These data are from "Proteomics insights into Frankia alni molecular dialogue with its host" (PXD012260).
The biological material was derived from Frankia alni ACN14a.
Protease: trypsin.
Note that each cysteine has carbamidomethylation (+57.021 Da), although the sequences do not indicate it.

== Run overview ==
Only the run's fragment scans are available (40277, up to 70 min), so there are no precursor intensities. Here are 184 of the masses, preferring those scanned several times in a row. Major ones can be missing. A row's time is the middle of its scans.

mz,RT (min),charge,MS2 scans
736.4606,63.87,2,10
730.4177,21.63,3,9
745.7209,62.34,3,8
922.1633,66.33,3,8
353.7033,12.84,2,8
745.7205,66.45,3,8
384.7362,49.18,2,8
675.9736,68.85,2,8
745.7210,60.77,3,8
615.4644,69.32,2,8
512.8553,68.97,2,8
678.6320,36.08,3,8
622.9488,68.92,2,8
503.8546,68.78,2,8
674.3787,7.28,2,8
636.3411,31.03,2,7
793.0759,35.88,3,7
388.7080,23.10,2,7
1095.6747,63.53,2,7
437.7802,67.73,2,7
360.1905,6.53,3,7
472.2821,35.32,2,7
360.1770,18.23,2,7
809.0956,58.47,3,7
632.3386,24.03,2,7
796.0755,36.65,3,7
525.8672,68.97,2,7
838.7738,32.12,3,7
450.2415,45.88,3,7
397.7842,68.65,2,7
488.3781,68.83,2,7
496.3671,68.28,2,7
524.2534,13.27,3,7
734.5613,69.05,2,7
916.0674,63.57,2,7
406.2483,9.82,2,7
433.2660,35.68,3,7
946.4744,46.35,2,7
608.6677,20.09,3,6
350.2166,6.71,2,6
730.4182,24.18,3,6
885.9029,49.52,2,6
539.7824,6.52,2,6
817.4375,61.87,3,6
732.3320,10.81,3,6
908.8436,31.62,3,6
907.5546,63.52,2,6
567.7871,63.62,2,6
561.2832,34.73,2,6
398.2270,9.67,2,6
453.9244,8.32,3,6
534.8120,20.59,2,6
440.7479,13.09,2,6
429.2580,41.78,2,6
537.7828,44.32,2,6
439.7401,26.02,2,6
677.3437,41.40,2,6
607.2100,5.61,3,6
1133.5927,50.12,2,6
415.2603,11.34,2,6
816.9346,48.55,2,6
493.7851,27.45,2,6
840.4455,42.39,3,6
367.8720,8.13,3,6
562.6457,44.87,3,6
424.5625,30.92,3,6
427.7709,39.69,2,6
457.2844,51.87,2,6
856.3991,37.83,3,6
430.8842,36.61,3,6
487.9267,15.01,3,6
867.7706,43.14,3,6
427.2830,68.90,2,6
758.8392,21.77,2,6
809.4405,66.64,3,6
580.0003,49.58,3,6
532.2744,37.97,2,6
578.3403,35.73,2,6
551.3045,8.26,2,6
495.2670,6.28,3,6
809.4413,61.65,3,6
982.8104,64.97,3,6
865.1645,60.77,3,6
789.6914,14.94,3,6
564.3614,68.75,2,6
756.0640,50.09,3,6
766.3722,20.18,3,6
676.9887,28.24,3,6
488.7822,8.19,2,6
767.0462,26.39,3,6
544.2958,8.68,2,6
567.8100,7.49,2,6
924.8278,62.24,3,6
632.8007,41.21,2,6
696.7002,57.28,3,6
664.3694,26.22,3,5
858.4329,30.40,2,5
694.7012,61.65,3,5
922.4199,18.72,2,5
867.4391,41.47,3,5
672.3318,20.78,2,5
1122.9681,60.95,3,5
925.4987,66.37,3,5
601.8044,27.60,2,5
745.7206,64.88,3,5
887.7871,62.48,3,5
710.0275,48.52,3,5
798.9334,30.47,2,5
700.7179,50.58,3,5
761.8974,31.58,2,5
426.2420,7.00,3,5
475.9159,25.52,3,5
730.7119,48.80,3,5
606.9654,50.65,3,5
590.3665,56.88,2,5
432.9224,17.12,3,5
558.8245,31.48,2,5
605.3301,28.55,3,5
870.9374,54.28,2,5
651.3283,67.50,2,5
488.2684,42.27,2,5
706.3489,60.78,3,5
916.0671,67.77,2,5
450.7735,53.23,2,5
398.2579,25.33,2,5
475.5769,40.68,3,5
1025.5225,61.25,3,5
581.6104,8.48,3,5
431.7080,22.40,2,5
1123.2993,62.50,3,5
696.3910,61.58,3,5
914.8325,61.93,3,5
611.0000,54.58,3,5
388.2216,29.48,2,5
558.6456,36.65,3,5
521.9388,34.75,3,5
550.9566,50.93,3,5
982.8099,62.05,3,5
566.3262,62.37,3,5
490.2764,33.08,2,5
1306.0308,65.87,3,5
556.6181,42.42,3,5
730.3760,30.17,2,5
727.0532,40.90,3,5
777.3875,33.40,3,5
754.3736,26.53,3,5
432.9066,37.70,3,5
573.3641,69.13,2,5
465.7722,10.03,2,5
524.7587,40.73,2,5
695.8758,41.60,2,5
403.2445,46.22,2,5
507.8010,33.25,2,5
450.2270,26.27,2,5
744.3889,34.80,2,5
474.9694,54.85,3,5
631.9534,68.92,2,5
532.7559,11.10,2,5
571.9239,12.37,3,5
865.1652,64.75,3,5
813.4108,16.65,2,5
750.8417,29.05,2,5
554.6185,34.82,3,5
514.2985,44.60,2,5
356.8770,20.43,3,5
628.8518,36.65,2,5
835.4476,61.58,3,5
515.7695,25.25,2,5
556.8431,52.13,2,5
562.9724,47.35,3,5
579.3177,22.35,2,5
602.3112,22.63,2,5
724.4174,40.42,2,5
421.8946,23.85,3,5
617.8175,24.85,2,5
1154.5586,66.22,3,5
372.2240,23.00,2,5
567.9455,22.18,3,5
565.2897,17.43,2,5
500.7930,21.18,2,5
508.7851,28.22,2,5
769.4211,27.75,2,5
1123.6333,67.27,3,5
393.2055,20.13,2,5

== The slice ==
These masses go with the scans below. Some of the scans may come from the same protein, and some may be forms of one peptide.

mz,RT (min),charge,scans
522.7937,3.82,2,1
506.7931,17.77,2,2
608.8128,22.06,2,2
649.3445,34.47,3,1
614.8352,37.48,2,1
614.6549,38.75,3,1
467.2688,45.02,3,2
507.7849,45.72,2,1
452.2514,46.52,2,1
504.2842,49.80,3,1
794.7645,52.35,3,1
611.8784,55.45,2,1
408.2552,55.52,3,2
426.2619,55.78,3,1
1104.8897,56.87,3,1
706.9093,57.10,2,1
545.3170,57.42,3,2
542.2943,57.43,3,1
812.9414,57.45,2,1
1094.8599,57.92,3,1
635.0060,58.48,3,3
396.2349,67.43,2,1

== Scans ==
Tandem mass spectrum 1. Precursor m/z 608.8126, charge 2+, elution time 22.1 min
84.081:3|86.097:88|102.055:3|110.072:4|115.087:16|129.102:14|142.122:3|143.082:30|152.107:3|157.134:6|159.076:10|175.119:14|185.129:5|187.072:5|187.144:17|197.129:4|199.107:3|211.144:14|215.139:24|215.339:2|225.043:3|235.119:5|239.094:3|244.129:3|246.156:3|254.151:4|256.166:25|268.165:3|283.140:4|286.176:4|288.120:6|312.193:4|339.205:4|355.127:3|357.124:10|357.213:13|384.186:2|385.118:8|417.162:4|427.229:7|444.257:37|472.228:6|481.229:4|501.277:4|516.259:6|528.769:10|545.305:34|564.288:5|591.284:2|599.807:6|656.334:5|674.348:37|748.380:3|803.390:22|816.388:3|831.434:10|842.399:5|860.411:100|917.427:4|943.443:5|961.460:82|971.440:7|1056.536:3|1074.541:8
Rank 1: AALTGEETPTAR
P(correct): 99%
Source protein: Magnesium chelatase (FRAAL6214, Q0RCI7)
Fragment ions: 86.097 is immonium L/I; 102.055 is immonium E; 115.087 is a2; 143.082 is b2; 157.134 is internal-AL-CO; 159.076 is internal-TG; 175.119 is y1; 185.129 is internal-AL; 187.072 is internal-GE; 187.144 is internal-LT-CO; 197.129 is internal-LT-H2O; 199.107 is internal-TP; 215.139 is internal-LT; 246.156 is y2; 256.166 is b3; 268.165 is internal-ALT-H2O; 286.176 is internal-ALT; 288.120 is internal-TGE; 339.205 is b4-H2O; 357.213 is b4; 417.162 is internal-TGEE; 427.229 is y4-NH3; 444.257 is y4; 472.228 is y9-H2O++; 481.229 is y9++; 528.769 is y10-H2O++; 545.305 is y5; 564.288 is y11-H2O++; 599.807 is prec-H2O++; 656.334 is y6-H2O; 674.348 is y6; 803.390 is y7; 842.399 is y8-H2O; 860.411 is y8; 943.443 is y9-H2O; 961.460 is y9; 1056.536 is y10-H2O; 1074.541 is y10

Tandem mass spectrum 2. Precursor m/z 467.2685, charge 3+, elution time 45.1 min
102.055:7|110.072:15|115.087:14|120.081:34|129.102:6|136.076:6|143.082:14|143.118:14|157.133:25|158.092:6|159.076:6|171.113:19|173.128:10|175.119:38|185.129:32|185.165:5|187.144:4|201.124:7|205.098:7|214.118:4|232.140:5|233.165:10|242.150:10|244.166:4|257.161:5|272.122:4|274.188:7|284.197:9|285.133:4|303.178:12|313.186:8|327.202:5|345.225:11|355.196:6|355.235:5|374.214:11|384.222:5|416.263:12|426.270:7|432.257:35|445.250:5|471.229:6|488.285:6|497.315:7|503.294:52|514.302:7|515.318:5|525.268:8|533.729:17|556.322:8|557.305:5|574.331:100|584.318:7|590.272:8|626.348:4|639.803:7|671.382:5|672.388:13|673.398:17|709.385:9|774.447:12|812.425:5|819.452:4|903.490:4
Rank 1: LAVAAAETVAASAVR
P(correct): 99%
Source protein: Magnesium chelatase (FRAAL6214, Q0RCI7)
Fragment ions: 102.055 is immonium E; 115.087 is internal-AA-CO; 143.082 is internal-AA; 143.118 is internal-AV-CO; 157.133 is a2; 158.092 is y1-NH3; 159.076 is internal-AS; 171.113 is internal-AV; 173.128 is internal-TV-CO; 175.119 is y1; 185.129 is b2; 201.124 is internal-TV; 214.118 is internal-AAA; 242.150 is internal-AVA; 257.161 is y2-NH3; 272.122 is internal-AAE; 274.188 is y2; 284.197 is b3; 313.186 is internal-AVAA; 345.225 is y3; 355.235 is b4; 426.270 is b5; 432.257 is y4; 503.294 is y5; 556.322 is y6-H2O; 557.305 is y6-NH3; 574.331 is y6; 626.348 is b7; 673.398 is y7; 709.385 is b8-H2O; 774.447 is y8; 903.490 is y9

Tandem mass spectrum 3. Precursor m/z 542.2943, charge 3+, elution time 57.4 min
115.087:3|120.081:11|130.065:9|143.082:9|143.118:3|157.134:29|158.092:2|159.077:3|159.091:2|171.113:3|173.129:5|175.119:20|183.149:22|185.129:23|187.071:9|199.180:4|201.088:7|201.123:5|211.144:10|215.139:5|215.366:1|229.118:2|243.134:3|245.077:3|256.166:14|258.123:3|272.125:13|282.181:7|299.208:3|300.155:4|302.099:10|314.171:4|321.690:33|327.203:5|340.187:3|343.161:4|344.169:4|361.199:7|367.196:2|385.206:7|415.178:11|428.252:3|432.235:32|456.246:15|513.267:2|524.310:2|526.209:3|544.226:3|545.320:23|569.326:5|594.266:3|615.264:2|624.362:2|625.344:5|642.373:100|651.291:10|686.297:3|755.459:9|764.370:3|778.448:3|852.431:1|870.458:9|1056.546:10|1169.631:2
Rank 1: ALAAELGEDLPIAWR
P(correct): 99%
Source protein: Magnesium chelatase (FRAAL6214, Q0RCI7)
Fragment ions: 115.087 is internal-AA-CO; 143.082 is internal-AA; 143.118 is internal-LG-CO; 157.134 is a2; 158.092 is y1-NH3; 159.077 is internal-GE-CO; 159.091 is immonium W; 171.113 is internal-LG; 175.119 is y1; 183.149 is internal-LP-CO; 185.129 is b2; 187.071 is internal-GE; 201.088 is internal-AE; 201.123 is internal-DL-CO; 211.144 is internal-LP; 215.139 is internal-EL-CO; 229.118 is internal-DL; 243.134 is internal-EL; 245.077 is internal-ED; 256.166 is b3; 258.123 is internal-AW; 272.125 is internal-AAE; 282.181 is internal-PIA; 299.208 is a4; 300.155 is internal-ELG; 302.099 is internal-GED; 314.171 is internal-AEL; 321.690 is y5++; 327.203 is b4; 344.169 is y2-NH3; 361.199 is y2; 385.206 is internal-LAAE; 428.252 is a5; 432.235 is y3; 456.246 is b5; 545.320 is y4; 569.326 is b6; 625.344 is y5-NH3; 642.373 is y5; 755.459 is y6; 1056.546 is y9; 1169.631 is y10

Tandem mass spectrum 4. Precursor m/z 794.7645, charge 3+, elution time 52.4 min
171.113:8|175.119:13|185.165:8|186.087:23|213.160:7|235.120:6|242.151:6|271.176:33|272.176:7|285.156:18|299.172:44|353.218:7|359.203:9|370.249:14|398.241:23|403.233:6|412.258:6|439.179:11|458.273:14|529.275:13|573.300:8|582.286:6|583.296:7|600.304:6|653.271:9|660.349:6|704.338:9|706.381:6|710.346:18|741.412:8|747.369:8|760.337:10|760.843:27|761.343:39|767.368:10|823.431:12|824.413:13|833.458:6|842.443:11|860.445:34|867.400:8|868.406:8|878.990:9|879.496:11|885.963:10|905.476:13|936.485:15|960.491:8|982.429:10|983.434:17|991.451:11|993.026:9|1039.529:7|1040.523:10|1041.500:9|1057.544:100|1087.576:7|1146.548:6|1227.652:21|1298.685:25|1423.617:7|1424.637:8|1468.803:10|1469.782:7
Rank 1: GGAIVLTSSGAGLAGIPHLGAYNASK
P(correct): 99%
Source protein: Carveol dehydrogenase ((+)-trans-carveol dehydrogenase) (CDH) (FRAAL3298, Q0RKL5)
Fragment ions: 171.113 is internal-GL; 185.165 is internal-IV-CO; 186.087 is b3; 213.160 is internal-IV; 235.120 is internal-PH; 242.151 is internal-GAI; 271.176 is a4; 299.172 is b4; 398.241 is b5; 529.275 is y10++; 582.286 is y5; 710.346 is y7; 823.431 is y8; 842.443 is y18++; 885.963 is y19++; 936.485 is y20++; 960.491 is y9; 993.026 is y21++; 1039.529 is y10-H2O; 1040.523 is y10-NH3; 1057.544 is y10; 1227.652 is y12; 1298.685 is y13; 1468.803 is y15

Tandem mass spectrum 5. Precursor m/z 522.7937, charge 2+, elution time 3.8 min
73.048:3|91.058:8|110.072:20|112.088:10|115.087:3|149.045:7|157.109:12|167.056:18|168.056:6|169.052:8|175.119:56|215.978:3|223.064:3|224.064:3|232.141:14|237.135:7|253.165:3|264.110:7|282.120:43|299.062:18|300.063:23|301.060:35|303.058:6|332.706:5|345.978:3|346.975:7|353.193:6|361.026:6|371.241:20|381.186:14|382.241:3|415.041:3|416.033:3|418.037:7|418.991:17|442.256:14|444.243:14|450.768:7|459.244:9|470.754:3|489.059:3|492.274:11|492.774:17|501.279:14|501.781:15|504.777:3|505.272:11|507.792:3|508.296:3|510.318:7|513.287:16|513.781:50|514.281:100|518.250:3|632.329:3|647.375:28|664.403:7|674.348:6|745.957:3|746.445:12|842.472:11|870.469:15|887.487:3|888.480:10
Rank 1: SGHVHRPVR
P(correct): 99%
Source protein: Magnesium chelatase (FRAAL6214, Q0RCI7)
Fragment ions: 110.072 is immonium H; 112.088 is immonium R-NH3; 157.109 is y1-H2O; 175.119 is y1; 237.135 is internal-HV; 264.110 is b3-H2O; 282.120 is b3; 332.706 is y5++; 353.193 is a4; 371.241 is y3; 381.186 is b4; 382.241 is y6++; 442.256 is y7-NH3++; 450.768 is y7++; 510.318 is y4-NH3; 514.281 is prec-NH3++; 518.250 is b5; 647.375 is y5-NH3; 664.403 is y5; 674.348 is b6; 746.445 is y6-NH3; 842.472 is a8; 870.469 is b8

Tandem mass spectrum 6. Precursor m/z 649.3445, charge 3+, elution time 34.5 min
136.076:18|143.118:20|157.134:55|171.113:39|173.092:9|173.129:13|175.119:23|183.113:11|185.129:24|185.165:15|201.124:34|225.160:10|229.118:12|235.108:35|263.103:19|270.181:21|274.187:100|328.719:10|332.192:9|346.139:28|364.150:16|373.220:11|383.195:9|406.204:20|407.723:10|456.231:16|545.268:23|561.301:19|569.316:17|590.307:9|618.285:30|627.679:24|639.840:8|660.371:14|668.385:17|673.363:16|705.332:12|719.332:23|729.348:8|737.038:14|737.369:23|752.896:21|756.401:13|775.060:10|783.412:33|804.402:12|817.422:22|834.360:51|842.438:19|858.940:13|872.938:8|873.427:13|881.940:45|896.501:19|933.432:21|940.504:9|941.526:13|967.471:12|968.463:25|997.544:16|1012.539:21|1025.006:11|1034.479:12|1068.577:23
Rank 1: TELRDNLVALM(ox)KGDTPR with an M+1 precursor
P(correct): 90%
Source protein: Magnesium chelatase (FRAAL6214, Q0RCI7)
Fragment ions: 175.119 is y1; 373.220 is y3; 545.268 is y5; 627.679 is prec-CH4SO+++; 673.363 is y6; 729.348 is b6; 756.401 is y7-CH4SO; 842.438 is b7; 1012.539 is b9

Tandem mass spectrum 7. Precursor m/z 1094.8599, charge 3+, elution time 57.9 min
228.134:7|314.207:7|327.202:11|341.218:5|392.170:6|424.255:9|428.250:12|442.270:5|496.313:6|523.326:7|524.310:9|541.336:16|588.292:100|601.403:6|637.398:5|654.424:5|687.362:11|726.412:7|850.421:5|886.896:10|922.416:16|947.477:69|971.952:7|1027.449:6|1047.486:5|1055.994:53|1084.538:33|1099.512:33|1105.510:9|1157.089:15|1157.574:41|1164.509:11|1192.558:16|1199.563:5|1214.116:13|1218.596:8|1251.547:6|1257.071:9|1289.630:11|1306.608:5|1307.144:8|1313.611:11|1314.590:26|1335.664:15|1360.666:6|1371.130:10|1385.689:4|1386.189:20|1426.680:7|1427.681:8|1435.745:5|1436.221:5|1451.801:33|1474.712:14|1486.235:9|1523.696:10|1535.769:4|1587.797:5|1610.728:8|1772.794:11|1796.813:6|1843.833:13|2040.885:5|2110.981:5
Rank 1: TLVNLLDEWSPAVAGCEINDHPYVPVCGR with an M+1 precursor
P(correct): 99%
Source protein: Magnesium chelatase (FRAAL6214, Q0RCI7)
Fragment ions: 228.134 is internal-NL; 314.207 is b3; 327.202 is internal-LVN; 341.218 is internal-NLL; 392.170 is y3; 428.250 is b4; 523.326 is b5-H2O; 524.310 is b5-NH3; 541.336 is b5; 588.292 is y5; 637.398 is b6-NH3; 654.424 is b6; 687.362 is y6; 850.421 is y7; 886.896 is y15++; 922.416 is y16++; 947.477 is y8; 971.952 is y17++; 1047.486 is y19-NH3++; 1055.994 is y19++; 1084.538 is y9; 1099.512 is y20++; 1192.558 is y21++; 1199.563 is y10; 1257.071 is y22++; 1313.611 is y11; 1314.590 is y23++; 1371.130 is y24++; 1426.680 is y12; 1427.681 is y25++; 1772.794 is y15; 1843.833 is y16; 2110.981 is y19

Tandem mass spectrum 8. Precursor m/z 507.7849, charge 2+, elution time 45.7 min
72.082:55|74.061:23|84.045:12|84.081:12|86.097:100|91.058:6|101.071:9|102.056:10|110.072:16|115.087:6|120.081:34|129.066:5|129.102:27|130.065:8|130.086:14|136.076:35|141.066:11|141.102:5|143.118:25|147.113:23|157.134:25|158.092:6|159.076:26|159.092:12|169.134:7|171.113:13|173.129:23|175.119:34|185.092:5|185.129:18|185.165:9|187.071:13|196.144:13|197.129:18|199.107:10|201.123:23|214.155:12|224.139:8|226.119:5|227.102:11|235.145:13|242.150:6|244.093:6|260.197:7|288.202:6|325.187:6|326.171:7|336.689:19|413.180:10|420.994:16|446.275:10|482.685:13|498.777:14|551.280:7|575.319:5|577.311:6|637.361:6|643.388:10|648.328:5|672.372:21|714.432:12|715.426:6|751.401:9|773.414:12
Rank 1: QLTPEWLK
P(correct): 99%
Source protein: HTH cro/C1-type domain-containing protein (FRAAL6319, Q0RC85)
Fragment ions: 74.061 is immonium T; 84.045 is immonium E-H2O; 84.081 is immonium K-NH3; 86.097 is immonium L/I; 101.071 is a1; 102.056 is immonium E; 129.102 is y1-H2O; 130.086 is y1-NH3; 147.113 is y1; 159.092 is immonium W; 214.155 is a2; 224.139 is b2-H2O; 242.150 is b2; 260.197 is y2; 325.187 is b3-H2O; 326.171 is b3-NH3; 336.689 is y5++; 413.180 is internal-PEW; 446.275 is y3; 498.777 is prec-H2O++; 551.280 is b5-H2O; 575.319 is y4; 672.372 is y5; 773.414 is y6

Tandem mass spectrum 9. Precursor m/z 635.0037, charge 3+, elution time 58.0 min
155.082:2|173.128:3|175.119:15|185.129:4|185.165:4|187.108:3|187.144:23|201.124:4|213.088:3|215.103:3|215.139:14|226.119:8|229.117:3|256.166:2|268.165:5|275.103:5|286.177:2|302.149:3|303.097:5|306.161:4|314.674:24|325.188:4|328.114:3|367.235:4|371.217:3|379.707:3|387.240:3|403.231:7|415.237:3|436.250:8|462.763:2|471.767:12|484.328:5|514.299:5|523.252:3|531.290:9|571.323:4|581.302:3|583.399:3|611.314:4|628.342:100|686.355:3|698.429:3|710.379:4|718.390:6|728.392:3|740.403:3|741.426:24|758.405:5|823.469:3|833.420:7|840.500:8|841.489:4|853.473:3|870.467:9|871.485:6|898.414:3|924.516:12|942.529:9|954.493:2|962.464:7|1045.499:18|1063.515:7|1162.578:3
Rank 1: FPGIVGFDETVLPQVER
P(correct): 99%
Source protein: Magnesium chelatase (FRAAL6214, Q0RCI7)
Fragment ions: 155.082 is internal-PG; 173.128 is internal-TV-CO; 175.119 is y1; 201.124 is internal-TV; 226.119 is internal-PQ; 229.117 is internal-VE; 268.165 is internal-PGI; 302.149 is b3; 306.161 is y5-NH3++; 314.674 is y5++; 325.188 is internal-PQV; 367.235 is internal-PGIV; 371.217 is y6++; 387.240 is a4; 403.231 is y3; 415.237 is b4; 462.763 is y8-NH3++; 514.299 is b5; 531.290 is y4; 571.323 is b6; 611.314 is y5-NH3; 628.342 is y5; 686.355 is y12-H2O++; 718.390 is b7; 741.426 is y6; 823.469 is y7-NH3; 833.420 is b8; 840.500 is y7; 924.516 is y8-NH3; 962.464 is b9; 1045.499 is b10-H2O; 1063.515 is b10; 1162.578 is b11

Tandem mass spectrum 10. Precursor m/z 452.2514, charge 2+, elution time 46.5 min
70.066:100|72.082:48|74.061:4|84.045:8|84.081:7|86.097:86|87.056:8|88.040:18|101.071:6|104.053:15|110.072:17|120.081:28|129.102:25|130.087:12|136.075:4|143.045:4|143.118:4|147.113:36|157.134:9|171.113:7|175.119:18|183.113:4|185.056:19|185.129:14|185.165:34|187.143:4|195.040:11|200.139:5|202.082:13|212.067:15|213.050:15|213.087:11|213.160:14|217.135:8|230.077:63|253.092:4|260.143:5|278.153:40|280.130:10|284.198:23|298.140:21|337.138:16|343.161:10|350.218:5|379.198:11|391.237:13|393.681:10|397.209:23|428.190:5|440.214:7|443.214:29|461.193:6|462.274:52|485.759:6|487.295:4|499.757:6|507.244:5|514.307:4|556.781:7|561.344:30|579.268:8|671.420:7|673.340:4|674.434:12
Rank 1: DNLVALMK
P(correct): 99%
Source protein: Magnesium chelatase (FRAAL6214, Q0RCI7)
Fragment ions: 72.082 is immonium V; 84.081 is immonium K-NH3; 86.097 is immonium L/I; 87.056 is immonium N; 88.040 is a1; 104.053 is immonium M; 129.102 is y1-H2O; 130.087 is y1-NH3; 143.118 is internal-VA-CO; 147.113 is y1; 157.134 is internal-AL-CO; 171.113 is internal-VA; 185.129 is internal-AL; 185.165 is internal-LV-CO; 202.082 is a2; 212.067 is b2-H2O; 213.050 is b2-NH3; 213.160 is internal-LV; 230.077 is b2; 260.143 is y2-H2O; 278.153 is y2; 284.198 is internal-LVA; 343.161 is b3; 391.237 is y3; 462.274 is y4; 561.344 is y5

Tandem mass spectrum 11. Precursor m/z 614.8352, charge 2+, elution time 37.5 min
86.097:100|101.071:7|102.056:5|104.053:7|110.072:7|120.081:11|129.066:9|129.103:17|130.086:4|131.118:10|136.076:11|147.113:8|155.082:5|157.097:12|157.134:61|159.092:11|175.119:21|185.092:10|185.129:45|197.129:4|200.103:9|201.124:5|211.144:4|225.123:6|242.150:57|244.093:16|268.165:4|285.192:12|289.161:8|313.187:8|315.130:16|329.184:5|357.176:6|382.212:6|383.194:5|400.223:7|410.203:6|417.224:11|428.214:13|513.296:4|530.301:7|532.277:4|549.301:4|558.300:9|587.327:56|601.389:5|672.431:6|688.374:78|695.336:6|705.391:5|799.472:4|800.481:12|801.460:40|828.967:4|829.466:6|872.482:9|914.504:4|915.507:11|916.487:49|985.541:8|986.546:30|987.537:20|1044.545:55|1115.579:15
Rank 1: LAGADLTGLQNR
P(correct): 99%
Source protein: Magnesium chelatase (FRAAL6214, Q0RCI7)
Fragment ions: 86.097 is immonium L/I; 101.071 is immonium Q; 129.066 is internal-AG; 157.134 is a2; 175.119 is y1; 185.129 is b2; 200.103 is internal-AGA; 242.150 is b3; 244.093 is internal-GAD; 285.192 is a4; 289.161 is y2; 313.187 is b4; 315.130 is internal-AGAD; 357.176 is internal-GADL; 410.203 is b5-H2O; 417.224 is y3; 428.214 is b5; 530.301 is y4; 558.300 is y11++; 587.327 is y5; 688.374 is y6; 801.460 is y7; 916.487 is y8; 1044.545 is y10; 1115.579 is y11

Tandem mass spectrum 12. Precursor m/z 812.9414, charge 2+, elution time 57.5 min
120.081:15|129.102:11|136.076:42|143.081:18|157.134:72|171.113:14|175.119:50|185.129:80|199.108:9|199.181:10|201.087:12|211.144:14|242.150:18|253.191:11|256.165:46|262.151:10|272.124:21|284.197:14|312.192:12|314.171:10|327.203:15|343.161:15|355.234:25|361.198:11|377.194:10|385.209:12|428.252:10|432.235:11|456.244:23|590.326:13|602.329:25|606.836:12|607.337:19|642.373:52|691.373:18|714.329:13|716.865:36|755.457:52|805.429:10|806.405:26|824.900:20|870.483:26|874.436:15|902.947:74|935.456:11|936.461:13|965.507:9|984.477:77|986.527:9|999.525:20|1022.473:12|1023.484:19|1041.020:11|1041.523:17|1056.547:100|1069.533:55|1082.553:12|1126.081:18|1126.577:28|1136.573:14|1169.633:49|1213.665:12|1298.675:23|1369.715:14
Same neutral mass as scan 3, in a different charge state and at about the same time. Recurring here: that scan's b5, y1, y2, y3, y5, y6, y9 and y10.
Rank 1: ALAAELGEDLPIAWR
P(correct): 99%
Source protein: Magnesium chelatase (FRAAL6214, Q0RCI7)
Fragment ions: 143.081 is internal-AA; 157.134 is a2; 171.113 is internal-LG; 175.119 is y1; 185.129 is b2; 201.087 is internal-AE; 211.144 is internal-LP; 256.165 is b3; 272.124 is internal-AAE; 314.171 is internal-AEL; 327.203 is b4; 361.198 is y2; 385.209 is internal-LAAE; 428.252 is a5; 432.235 is y3; 456.244 is b5; 642.373 is y5; 755.457 is y6; 870.483 is y7; 999.525 is y8; 1056.547 is y9; 1169.633 is y10; 1298.675 is y11; 1369.715 is y12

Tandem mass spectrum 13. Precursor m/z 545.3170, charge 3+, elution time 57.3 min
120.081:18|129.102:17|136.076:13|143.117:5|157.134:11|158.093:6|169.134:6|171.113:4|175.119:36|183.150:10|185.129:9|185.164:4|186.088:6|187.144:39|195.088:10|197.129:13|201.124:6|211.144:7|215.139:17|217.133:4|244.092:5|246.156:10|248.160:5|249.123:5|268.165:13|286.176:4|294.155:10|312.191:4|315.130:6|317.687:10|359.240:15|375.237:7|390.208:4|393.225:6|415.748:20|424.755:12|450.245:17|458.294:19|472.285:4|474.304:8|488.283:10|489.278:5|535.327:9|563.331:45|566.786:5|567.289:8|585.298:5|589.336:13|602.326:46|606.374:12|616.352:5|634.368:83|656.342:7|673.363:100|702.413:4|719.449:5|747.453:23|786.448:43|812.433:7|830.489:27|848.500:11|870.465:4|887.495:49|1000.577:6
Rank 1: HGVVGLALTLANELAR
P(correct): 99%
Source protein: Carveol dehydrogenase ((+)-trans-carveol dehydrogenase) (CDH) (FRAAL3298, Q0RKL5)
Fragment ions: 143.117 is internal-GL-CO; 157.134 is internal-LA-CO; 158.093 is y1-NH3; 171.113 is internal-GL; 175.119 is y1; 185.129 is internal-LA; 186.088 is internal-AN; 187.144 is internal-LT-CO; 195.088 is b2; 197.129 is internal-LT-H2O; 215.139 is internal-LT; 244.092 is internal-NE; 246.156 is y2; 268.165 is internal-ALT-H2O; 286.176 is internal-ALT; 294.155 is b3; 315.130 is internal-ANE; 317.687 is b7++; 359.240 is y3; 393.225 is b4; 415.748 is b9-H2O++; 424.755 is b9++; 450.245 is b5; 472.285 is b10-H2O++; 488.283 is y4; 563.331 is b6; 585.298 is y5-NH3; 602.326 is y5; 606.374 is a7; 616.352 is b7-H2O; 634.368 is b7; 656.342 is y6-NH3; 673.363 is y6; 747.453 is b8; 786.448 is y7; 830.489 is b9-H2O; 848.500 is b9; 870.465 is y8-NH3; 887.495 is y8; 1000.577 is y9

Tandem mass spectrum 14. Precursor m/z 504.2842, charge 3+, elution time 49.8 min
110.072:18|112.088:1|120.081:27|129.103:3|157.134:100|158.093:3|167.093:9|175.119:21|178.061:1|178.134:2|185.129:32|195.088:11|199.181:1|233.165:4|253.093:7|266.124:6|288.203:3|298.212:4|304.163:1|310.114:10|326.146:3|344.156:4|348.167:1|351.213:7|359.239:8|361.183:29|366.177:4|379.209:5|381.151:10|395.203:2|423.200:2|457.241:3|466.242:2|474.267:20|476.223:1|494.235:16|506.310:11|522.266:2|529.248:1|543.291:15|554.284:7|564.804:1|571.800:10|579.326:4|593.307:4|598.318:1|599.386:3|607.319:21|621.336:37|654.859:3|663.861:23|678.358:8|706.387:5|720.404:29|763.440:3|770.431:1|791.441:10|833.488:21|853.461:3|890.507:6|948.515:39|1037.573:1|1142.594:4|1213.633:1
Rank 1: AILAGHDIVFLGER
P(correct): 99%
Source protein: Magnesium chelatase (FRAAL6214, Q0RCI7)
Fragment ions: 110.072 is immonium H; 112.088 is immonium R-NH3; 120.081 is immonium F; 157.134 is a2; 158.093 is y1-NH3; 167.093 is internal-GH-CO; 175.119 is y1; 185.129 is b2; 195.088 is internal-GH; 253.093 is internal-HD; 266.124 is internal-AGH; 298.212 is b3; 304.163 is y2; 310.114 is internal-GHD; 344.156 is y3-NH3; 361.183 is y3; 366.177 is internal-HDI; 379.209 is internal-LAGH; 381.151 is internal-AGHD; 423.200 is internal-GHDI; 457.241 is y4-NH3; 474.267 is y4; 543.291 is y9++; 571.800 is y10++; 598.318 is y11-H2O++; 607.319 is y11++; 621.336 is y5; 654.859 is y12-H2O++; 663.861 is y12++; 678.358 is b7; 720.404 is y6; 791.441 is b8; 833.488 is y7; 890.507 is b9; 948.515 is y8; 1037.573 is b10; 1142.594 is y10; 1213.633 is y11

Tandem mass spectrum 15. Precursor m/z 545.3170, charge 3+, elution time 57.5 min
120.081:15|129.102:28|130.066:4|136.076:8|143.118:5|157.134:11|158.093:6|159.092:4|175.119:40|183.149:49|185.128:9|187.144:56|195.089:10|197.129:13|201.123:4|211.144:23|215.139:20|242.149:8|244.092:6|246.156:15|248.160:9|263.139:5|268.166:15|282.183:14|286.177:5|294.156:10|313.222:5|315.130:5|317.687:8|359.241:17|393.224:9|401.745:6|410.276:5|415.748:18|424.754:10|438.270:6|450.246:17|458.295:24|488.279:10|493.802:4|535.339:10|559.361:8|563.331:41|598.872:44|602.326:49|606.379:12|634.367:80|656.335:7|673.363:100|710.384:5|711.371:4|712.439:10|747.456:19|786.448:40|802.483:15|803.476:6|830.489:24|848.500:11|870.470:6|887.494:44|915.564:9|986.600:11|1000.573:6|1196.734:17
Same precursor as scan 13 and at about the same time. The peaks in common include that scan's y2, y3, y4, y5, y6, y7, y8 and y9.
Rank 1: HGVVGLALTLANELAR
P(correct): 99%
Source protein: Carveol dehydrogenase ((+)-trans-carveol dehydrogenase) (CDH) (FRAAL3298, Q0RKL5)
Fragment ions: 157.134 is internal-LA-CO; 158.093 is y1-NH3; 175.119 is y1; 185.128 is internal-LA; 187.144 is internal-LT-CO; 195.089 is b2; 197.129 is internal-LT-H2O; 215.139 is internal-LT; 242.149 is internal-GLA; 244.092 is internal-NE; 246.156 is y2; 268.166 is internal-ALT-H2O; 286.177 is internal-ALT; 294.156 is b3; 315.130 is internal-ANE; 317.687 is b7++; 359.241 is y3; 393.224 is b4; 415.748 is b9-H2O++; 424.754 is b9++; 450.246 is b5; 488.279 is y4; 535.339 is a6; 563.331 is b6; 602.326 is y5; 634.367 is b7; 656.335 is y6-NH3; 673.363 is y6; 747.456 is b8; 786.448 is y7; 830.489 is b9-H2O; 848.500 is b9; 870.470 is y8-NH3; 887.494 is y8; 1000.573 is y9

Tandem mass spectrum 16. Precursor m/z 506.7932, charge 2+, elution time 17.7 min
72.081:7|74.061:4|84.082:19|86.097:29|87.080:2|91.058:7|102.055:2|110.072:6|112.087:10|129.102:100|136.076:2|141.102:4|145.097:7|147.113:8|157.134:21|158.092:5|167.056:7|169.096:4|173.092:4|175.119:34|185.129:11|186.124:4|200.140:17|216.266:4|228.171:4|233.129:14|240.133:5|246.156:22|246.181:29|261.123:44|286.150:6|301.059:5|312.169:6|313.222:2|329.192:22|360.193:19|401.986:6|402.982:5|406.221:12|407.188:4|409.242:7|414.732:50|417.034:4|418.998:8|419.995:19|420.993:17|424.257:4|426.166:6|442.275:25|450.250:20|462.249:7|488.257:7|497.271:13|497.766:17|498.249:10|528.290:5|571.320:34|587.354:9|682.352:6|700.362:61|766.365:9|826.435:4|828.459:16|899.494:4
Rank 1: LAKEELPGR
P(correct): 99%
Source protein: Magnesium chelatase (FRAAL6214, Q0RCI7)
Fragment ions: 84.082 is immonium K-NH3; 86.097 is immonium L/I; 102.055 is immonium E; 112.087 is immonium R-NH3; 157.134 is a2; 158.092 is y1-NH3; 175.119 is y1; 185.129 is b2; 200.140 is internal-AK; 312.169 is y3-NH3; 313.222 is b3; 329.192 is y3; 406.221 is y7-NH3++; 414.732 is y7++; 424.257 is b4-H2O; 450.250 is y8++; 682.352 is y6-H2O; 700.362 is y6; 828.459 is y7; 899.494 is y8

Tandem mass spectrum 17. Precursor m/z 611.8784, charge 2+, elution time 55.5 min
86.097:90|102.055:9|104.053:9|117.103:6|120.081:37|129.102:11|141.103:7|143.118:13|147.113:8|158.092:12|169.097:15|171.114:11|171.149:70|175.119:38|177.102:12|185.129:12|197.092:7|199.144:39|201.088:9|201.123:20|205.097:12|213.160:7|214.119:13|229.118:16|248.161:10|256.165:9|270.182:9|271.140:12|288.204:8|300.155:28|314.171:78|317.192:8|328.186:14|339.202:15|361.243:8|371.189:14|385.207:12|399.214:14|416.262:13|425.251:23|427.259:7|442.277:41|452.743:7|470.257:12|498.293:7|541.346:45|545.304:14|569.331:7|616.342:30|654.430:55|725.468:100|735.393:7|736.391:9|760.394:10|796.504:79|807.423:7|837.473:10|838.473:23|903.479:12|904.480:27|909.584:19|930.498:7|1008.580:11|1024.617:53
Rank 1: VVDLAAIVPAVR
P(correct): 99%
Source protein: Magnesium chelatase (FRAAL6214, Q0RCI7)
Fragment ions: 86.097 is immonium L/I; 141.103 is internal-PA-CO; 143.118 is internal-AV-CO; 158.092 is y1-NH3; 169.097 is internal-PA; 171.114 is internal-AV; 171.149 is a2; 175.119 is y1; 185.129 is internal-LA; 199.144 is b2; 201.123 is internal-DL-CO; 213.160 is internal-IV; 229.118 is internal-DL; 256.165 is internal-LAA; 300.155 is internal-DLA; 314.171 is b3; 328.186 is internal-VDL; 425.251 is y4-NH3; 427.259 is b4; 442.277 is y4; 498.293 is b5; 541.346 is y5; 569.331 is b6; 654.430 is y6; 725.468 is y7; 796.504 is y8; 909.584 is y9; 1024.617 is y10

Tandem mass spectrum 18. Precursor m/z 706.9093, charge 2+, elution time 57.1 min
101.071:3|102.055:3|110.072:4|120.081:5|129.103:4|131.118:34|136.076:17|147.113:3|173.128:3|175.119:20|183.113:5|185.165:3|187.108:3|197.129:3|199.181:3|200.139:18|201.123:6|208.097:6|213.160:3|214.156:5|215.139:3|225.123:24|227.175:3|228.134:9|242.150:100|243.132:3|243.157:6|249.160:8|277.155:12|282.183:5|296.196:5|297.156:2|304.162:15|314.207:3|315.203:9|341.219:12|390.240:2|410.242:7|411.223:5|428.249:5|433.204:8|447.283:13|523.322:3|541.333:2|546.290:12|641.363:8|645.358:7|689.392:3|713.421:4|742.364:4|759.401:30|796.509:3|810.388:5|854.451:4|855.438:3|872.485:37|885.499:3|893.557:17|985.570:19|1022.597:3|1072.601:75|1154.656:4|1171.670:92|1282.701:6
Rank 1: IQVSLLNVLEER
P(correct): 99%
Source protein: Magnesium chelatase (FRAAL6214, Q0RCI7)
Fragment ions: 101.071 is immonium Q; 102.055 is immonium E; 173.128 is internal-SL-CO; 175.119 is y1; 183.113 is internal-SL-H2O; 185.165 is internal-VL-CO; 187.108 is internal-VS; 199.181 is internal-LL-CO; 200.139 is internal-QV-CO; 201.123 is internal-SL; 213.160 is internal-VL; 214.156 is a2; 215.139 is internal-LE-CO; 225.123 is b2-NH3; 227.175 is internal-LL; 228.134 is internal-QV; 242.150 is b2; 243.132 is internal-LE; 296.196 is internal-SLL-H2O; 304.162 is y2; 314.207 is internal-SLL; 341.219 is b3; 410.242 is b4-H2O; 411.223 is b4-NH3; 428.249 is b4; 433.204 is y3; 523.322 is b5-H2O; 541.333 is b5; 546.290 is y4; 641.363 is y11-H2O++; 645.358 is y5; 759.401 is y6; 872.485 is y7; 985.570 is y8; 1072.601 is y9; 1171.670 is y10; 1282.701 is y11-NH3

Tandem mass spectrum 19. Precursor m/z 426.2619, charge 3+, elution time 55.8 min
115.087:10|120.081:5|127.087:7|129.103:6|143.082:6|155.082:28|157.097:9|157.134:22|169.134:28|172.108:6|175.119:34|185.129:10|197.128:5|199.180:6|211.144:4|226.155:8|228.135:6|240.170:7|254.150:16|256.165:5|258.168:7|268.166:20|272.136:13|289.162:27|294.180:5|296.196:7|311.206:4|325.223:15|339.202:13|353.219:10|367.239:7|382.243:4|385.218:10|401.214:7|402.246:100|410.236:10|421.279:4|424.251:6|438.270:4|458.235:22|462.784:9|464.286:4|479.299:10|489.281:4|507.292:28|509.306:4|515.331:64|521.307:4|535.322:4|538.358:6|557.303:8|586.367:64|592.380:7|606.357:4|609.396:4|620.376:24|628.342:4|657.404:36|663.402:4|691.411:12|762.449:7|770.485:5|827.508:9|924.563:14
Rank 1: VGPVPGLAAILNR
P(correct): 99%
Source protein: Magnesium chelatase (FRAAL6214, Q0RCI7)
Fragment ions: 115.087 is internal-AA-CO; 127.087 is internal-GP-CO; 129.103 is a2; 143.082 is internal-AA; 155.082 is internal-GP; 157.097 is b2; 157.134 is internal-LA-CO; 169.134 is internal-PV-CO; 175.119 is y1; 185.129 is internal-LA; 197.128 is internal-PV; 226.155 is a3; 228.135 is internal-LN; 254.150 is b3; 256.165 is internal-LAA; 258.168 is y4++; 268.166 is internal-PGL; 272.136 is y2-NH3; 289.162 is y2; 294.180 is internal-PVP; 325.223 is a4; 339.202 is internal-PGLA; 353.219 is b4; 385.218 is y3-NH3; 402.246 is y3; 410.236 is internal-PGLAA; 462.784 is y9++; 464.286 is internal-PVPGL; 479.299 is a6; 489.281 is b6-H2O; 507.292 is b6; 515.331 is y4; 535.322 is internal-PVPGLA; 586.367 is y5; 592.380 is a7; 620.376 is b7; 657.404 is y6; 691.411 is b8; 762.449 is b9; 770.485 is y7; 827.508 is y8; 924.563 is y9

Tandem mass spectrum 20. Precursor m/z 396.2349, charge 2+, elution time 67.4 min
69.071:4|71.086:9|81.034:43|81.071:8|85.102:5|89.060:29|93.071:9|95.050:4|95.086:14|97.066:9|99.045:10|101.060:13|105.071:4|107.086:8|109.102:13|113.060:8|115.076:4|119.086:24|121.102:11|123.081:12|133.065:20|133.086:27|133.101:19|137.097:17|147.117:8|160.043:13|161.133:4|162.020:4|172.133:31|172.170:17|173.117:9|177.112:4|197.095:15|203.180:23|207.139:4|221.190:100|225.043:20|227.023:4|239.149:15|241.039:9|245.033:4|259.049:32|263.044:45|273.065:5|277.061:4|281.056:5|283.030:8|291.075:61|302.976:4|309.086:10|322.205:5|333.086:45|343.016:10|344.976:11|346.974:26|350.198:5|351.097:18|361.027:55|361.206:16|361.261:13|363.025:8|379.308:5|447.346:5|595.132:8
Rank 1: unidentified

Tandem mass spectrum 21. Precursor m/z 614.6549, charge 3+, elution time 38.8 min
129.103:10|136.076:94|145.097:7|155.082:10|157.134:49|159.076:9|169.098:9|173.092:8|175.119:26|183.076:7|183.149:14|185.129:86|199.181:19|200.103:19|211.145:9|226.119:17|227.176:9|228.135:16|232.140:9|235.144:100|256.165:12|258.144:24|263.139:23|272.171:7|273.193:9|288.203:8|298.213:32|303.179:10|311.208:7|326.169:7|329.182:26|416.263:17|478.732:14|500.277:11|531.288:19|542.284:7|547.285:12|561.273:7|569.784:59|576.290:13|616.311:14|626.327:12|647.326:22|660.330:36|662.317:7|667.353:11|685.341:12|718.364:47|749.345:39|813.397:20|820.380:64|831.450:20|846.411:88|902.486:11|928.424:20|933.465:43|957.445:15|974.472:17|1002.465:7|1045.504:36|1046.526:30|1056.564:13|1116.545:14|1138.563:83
Rank 1: YVTGVALPIDQGTHNRT
P(correct): 90%
Source protein: Carveol dehydrogenase ((+)-trans-carveol dehydrogenase) (CDH) (FRAAL3298, Q0RKL5)
Fragment ions: 136.076 is immonium Y; 228.135 is internal-GVA; 235.144 is a2; 258.144 is internal-VTG; 263.139 is b2; 326.169 is internal-PID; 329.182 is internal-TGVA; 561.273 is y10-NH3++; 569.784 is y10++; 626.327 is y11++; 685.341 is y6; 718.364 is b14-NH3++; 813.397 is y7; 928.424 is y8; 1138.563 is y10
Apparently also in the isolation window: LAAQWEDIQR, charge 2, m/z 615.32; its peaks: 175.119 is y1; 185.129 is b2; 256.165 is b3; 303.179 is y2; 416.263 is y3; 531.288 is y4; 660.330 is y5; 846.411 is y6; 974.472 is y7; 1045.504 is y8; 1116.545 is y9

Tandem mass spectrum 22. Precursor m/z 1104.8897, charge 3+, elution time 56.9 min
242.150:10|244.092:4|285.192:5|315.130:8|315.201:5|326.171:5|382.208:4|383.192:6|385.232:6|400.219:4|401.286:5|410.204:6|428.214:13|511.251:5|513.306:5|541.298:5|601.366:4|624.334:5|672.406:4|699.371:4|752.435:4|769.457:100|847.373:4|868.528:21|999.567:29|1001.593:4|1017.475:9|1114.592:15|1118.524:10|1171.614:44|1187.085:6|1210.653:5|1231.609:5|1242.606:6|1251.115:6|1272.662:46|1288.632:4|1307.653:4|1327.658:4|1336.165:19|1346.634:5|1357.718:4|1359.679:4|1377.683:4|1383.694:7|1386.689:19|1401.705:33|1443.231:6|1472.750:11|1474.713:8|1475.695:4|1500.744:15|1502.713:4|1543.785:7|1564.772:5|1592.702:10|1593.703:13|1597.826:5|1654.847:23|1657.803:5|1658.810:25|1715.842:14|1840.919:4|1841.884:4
Rank 1: LAGADLTGLQNRFDADGPVETGDMVPAAELLR
P(correct): 99%
Source protein: Magnesium chelatase (FRAAL6214, Q0RCI7)
Fragment ions: 242.150 is b3; 244.092 is internal-GAD; 315.130 is internal-AGAD; 326.171 is internal-PVE; 383.192 is internal-GPVE; 385.232 is y7++; 400.219 is a5; 401.286 is y3; 410.204 is b5-H2O; 428.214 is b5; 513.306 is y4-NH3; 541.298 is b6; 601.366 is y5; 624.334 is b7-H2O; 672.406 is y6; 699.371 is b8; 752.435 is y7-NH3; 769.457 is y7; 868.528 is y8; 999.567 is y9; 1114.592 is y10; 1171.614 is y11; 1187.085 is y22++; 1210.653 is b12; 1242.606 is y23-NH3++; 1251.115 is y23++; 1272.662 is y12; 1307.653 is y24++; 1327.658 is y25-NH3++; 1336.165 is y25++; 1357.718 is b13; 1377.683 is y26-H2O++; 1383.694 is y13-H2O; 1386.689 is y26++; 1401.705 is y13; 1443.231 is y27++; 1472.750 is b14; 1543.785 is b15; 1564.772 is y30++; 1597.826 is y15; 1654.847 is y16; 1658.810 is b16; 1715.842 is b17; 1840.919 is y18

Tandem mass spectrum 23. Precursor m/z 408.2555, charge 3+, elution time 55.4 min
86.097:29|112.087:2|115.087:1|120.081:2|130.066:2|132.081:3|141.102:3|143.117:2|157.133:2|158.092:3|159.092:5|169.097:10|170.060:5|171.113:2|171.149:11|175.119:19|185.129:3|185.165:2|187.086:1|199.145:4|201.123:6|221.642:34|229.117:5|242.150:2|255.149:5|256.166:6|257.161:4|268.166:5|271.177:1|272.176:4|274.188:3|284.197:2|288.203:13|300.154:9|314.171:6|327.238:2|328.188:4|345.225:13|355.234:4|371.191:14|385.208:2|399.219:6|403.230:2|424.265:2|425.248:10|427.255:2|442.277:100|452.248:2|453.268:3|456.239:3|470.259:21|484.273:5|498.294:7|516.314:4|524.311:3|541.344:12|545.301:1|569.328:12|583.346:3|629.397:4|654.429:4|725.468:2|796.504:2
Same neutral mass as scan 17, at another charge and at about the same time. The peaks in common include that scan's b5, b6, y1, y4, y5, y6, y7 and y8.
Rank 1: VVDLAAIVPAVR
P(correct): 99%
Source protein: Magnesium chelatase (FRAAL6214, Q0RCI7)
Fragment ions: 86.097 is immonium L/I; 112.087 is immonium R-NH3; 141.102 is internal-PA-CO; 143.117 is internal-AV-CO; 157.133 is internal-LA-CO; 158.092 is y1-NH3; 169.097 is internal-PA; 171.113 is internal-AV; 171.149 is a2; 175.119 is y1; 185.129 is internal-LA; 199.145 is b2; 201.123 is internal-DL-CO; 221.642 is y4++; 229.117 is internal-DL; 256.166 is internal-LAA; 257.161 is y2-NH3; 268.166 is internal-VPA; 271.177 is y5++; 274.188 is y2; 284.197 is internal-AIV; 300.154 is internal-DLA; 314.171 is b3; 328.188 is internal-VDL; 345.225 is y3; 355.234 is internal-AAIV; 371.191 is internal-DLAA; 424.265 is y4-H2O; 425.248 is y4-NH3; 427.255 is b4; 442.277 is y4; 498.294 is b5; 541.344 is y5; 569.328 is b6; 654.429 is y6; 725.468 is y7; 796.504 is y8

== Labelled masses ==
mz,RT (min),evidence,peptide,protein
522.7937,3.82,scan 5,SGHVHRPVR,Magnesium chelatase (Q0RCI7)
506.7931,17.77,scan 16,LAKEELPGR,Magnesium chelatase (Q0RCI7)
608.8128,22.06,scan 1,AALTGEETPTAR,Magnesium chelatase (Q0RCI7)
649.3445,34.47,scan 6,TELRDNLVALM(ox)KGDTPR with an M+1 precursor,Magnesium chelatase (Q0RCI7)
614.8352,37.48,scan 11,LAGADLTGLQNR,Magnesium chelatase (Q0RCI7)
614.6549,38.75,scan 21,YVTGVALPIDQGTHNRT,Carveol dehydrogenase ((+)-trans-carveol dehydrogenase) (CDH) (Q0RKL5)
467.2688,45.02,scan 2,LAVAAAETVAASAVR,Magnesium chelatase (Q0RCI7)
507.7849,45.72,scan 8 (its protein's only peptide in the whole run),QLTPEWLK,HTH cro/C1-type domain-containing protein (Q0RC85) (rests on one peptide)
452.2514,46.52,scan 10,DNLVALMK,Magnesium chelatase (Q0RCI7)
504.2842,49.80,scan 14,AILAGHDIVFLGER,Magnesium chelatase (Q0RCI7)
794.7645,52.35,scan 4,GGAIVLTSSGAGLAGIPHLGAYNASK,Carveol dehydrogenase ((+)-trans-carveol dehydrogenase) (CDH) (Q0RKL5)
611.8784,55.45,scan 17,VVDLAAIVPAVR,Magnesium chelatase (Q0RCI7)
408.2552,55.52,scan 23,VVDLAAIVPAVR,Magnesium chelatase (Q0RCI7)
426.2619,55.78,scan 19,VGPVPGLAAILNR,Magnesium chelatase (Q0RCI7)
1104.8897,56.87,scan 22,LAGADLTGLQNRFDADGPVETGDMVPAAELLR,Magnesium chelatase (Q0RCI7)
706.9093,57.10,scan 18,IQVSLLNVLEER,Magnesium chelatase (Q0RCI7)
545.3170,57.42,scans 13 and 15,HGVVGLALTLANELAR,Carveol dehydrogenase ((+)-trans-carveol dehydrogenase) (CDH) (Q0RKL5)
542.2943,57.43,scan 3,ALAAELGEDLPIAWR,Magnesium chelatase (Q0RCI7)
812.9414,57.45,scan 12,ALAAELGEDLPIAWR,Magnesium chelatase (Q0RCI7)
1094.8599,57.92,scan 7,TLVNLLDEWSPAVAGCEINDHPYVPVCGR with an M+1 precursor,Magnesium chelatase (Q0RCI7)
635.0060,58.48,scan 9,FPGIVGFDETVLPQVER,Magnesium chelatase (Q0RCI7)
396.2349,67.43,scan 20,no label,-

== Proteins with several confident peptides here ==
- Scans 1, 2, 3, 5, 6, 7, 9, 10, 11, 12, 14, 16, 17, 18, 19, 22 and 23: 15 peptides of Magnesium chelatase (FRAAL6214, Q0RCI7). These scans cover residues 7-63, 73-101, 104-118, 184-195, 303-317, 319-342, 375-406, 408-420 and 449-457 of its 462 residues.
- Scans 4, 13, 15 and 21: 3 peptides of Carveol dehydrogenase ((+)-trans-carveol dehydrogenase) (CDH) (FRAAL3298, Q0RKL5). These scans cover residues 148-189 and 263-279 of its 279 residues.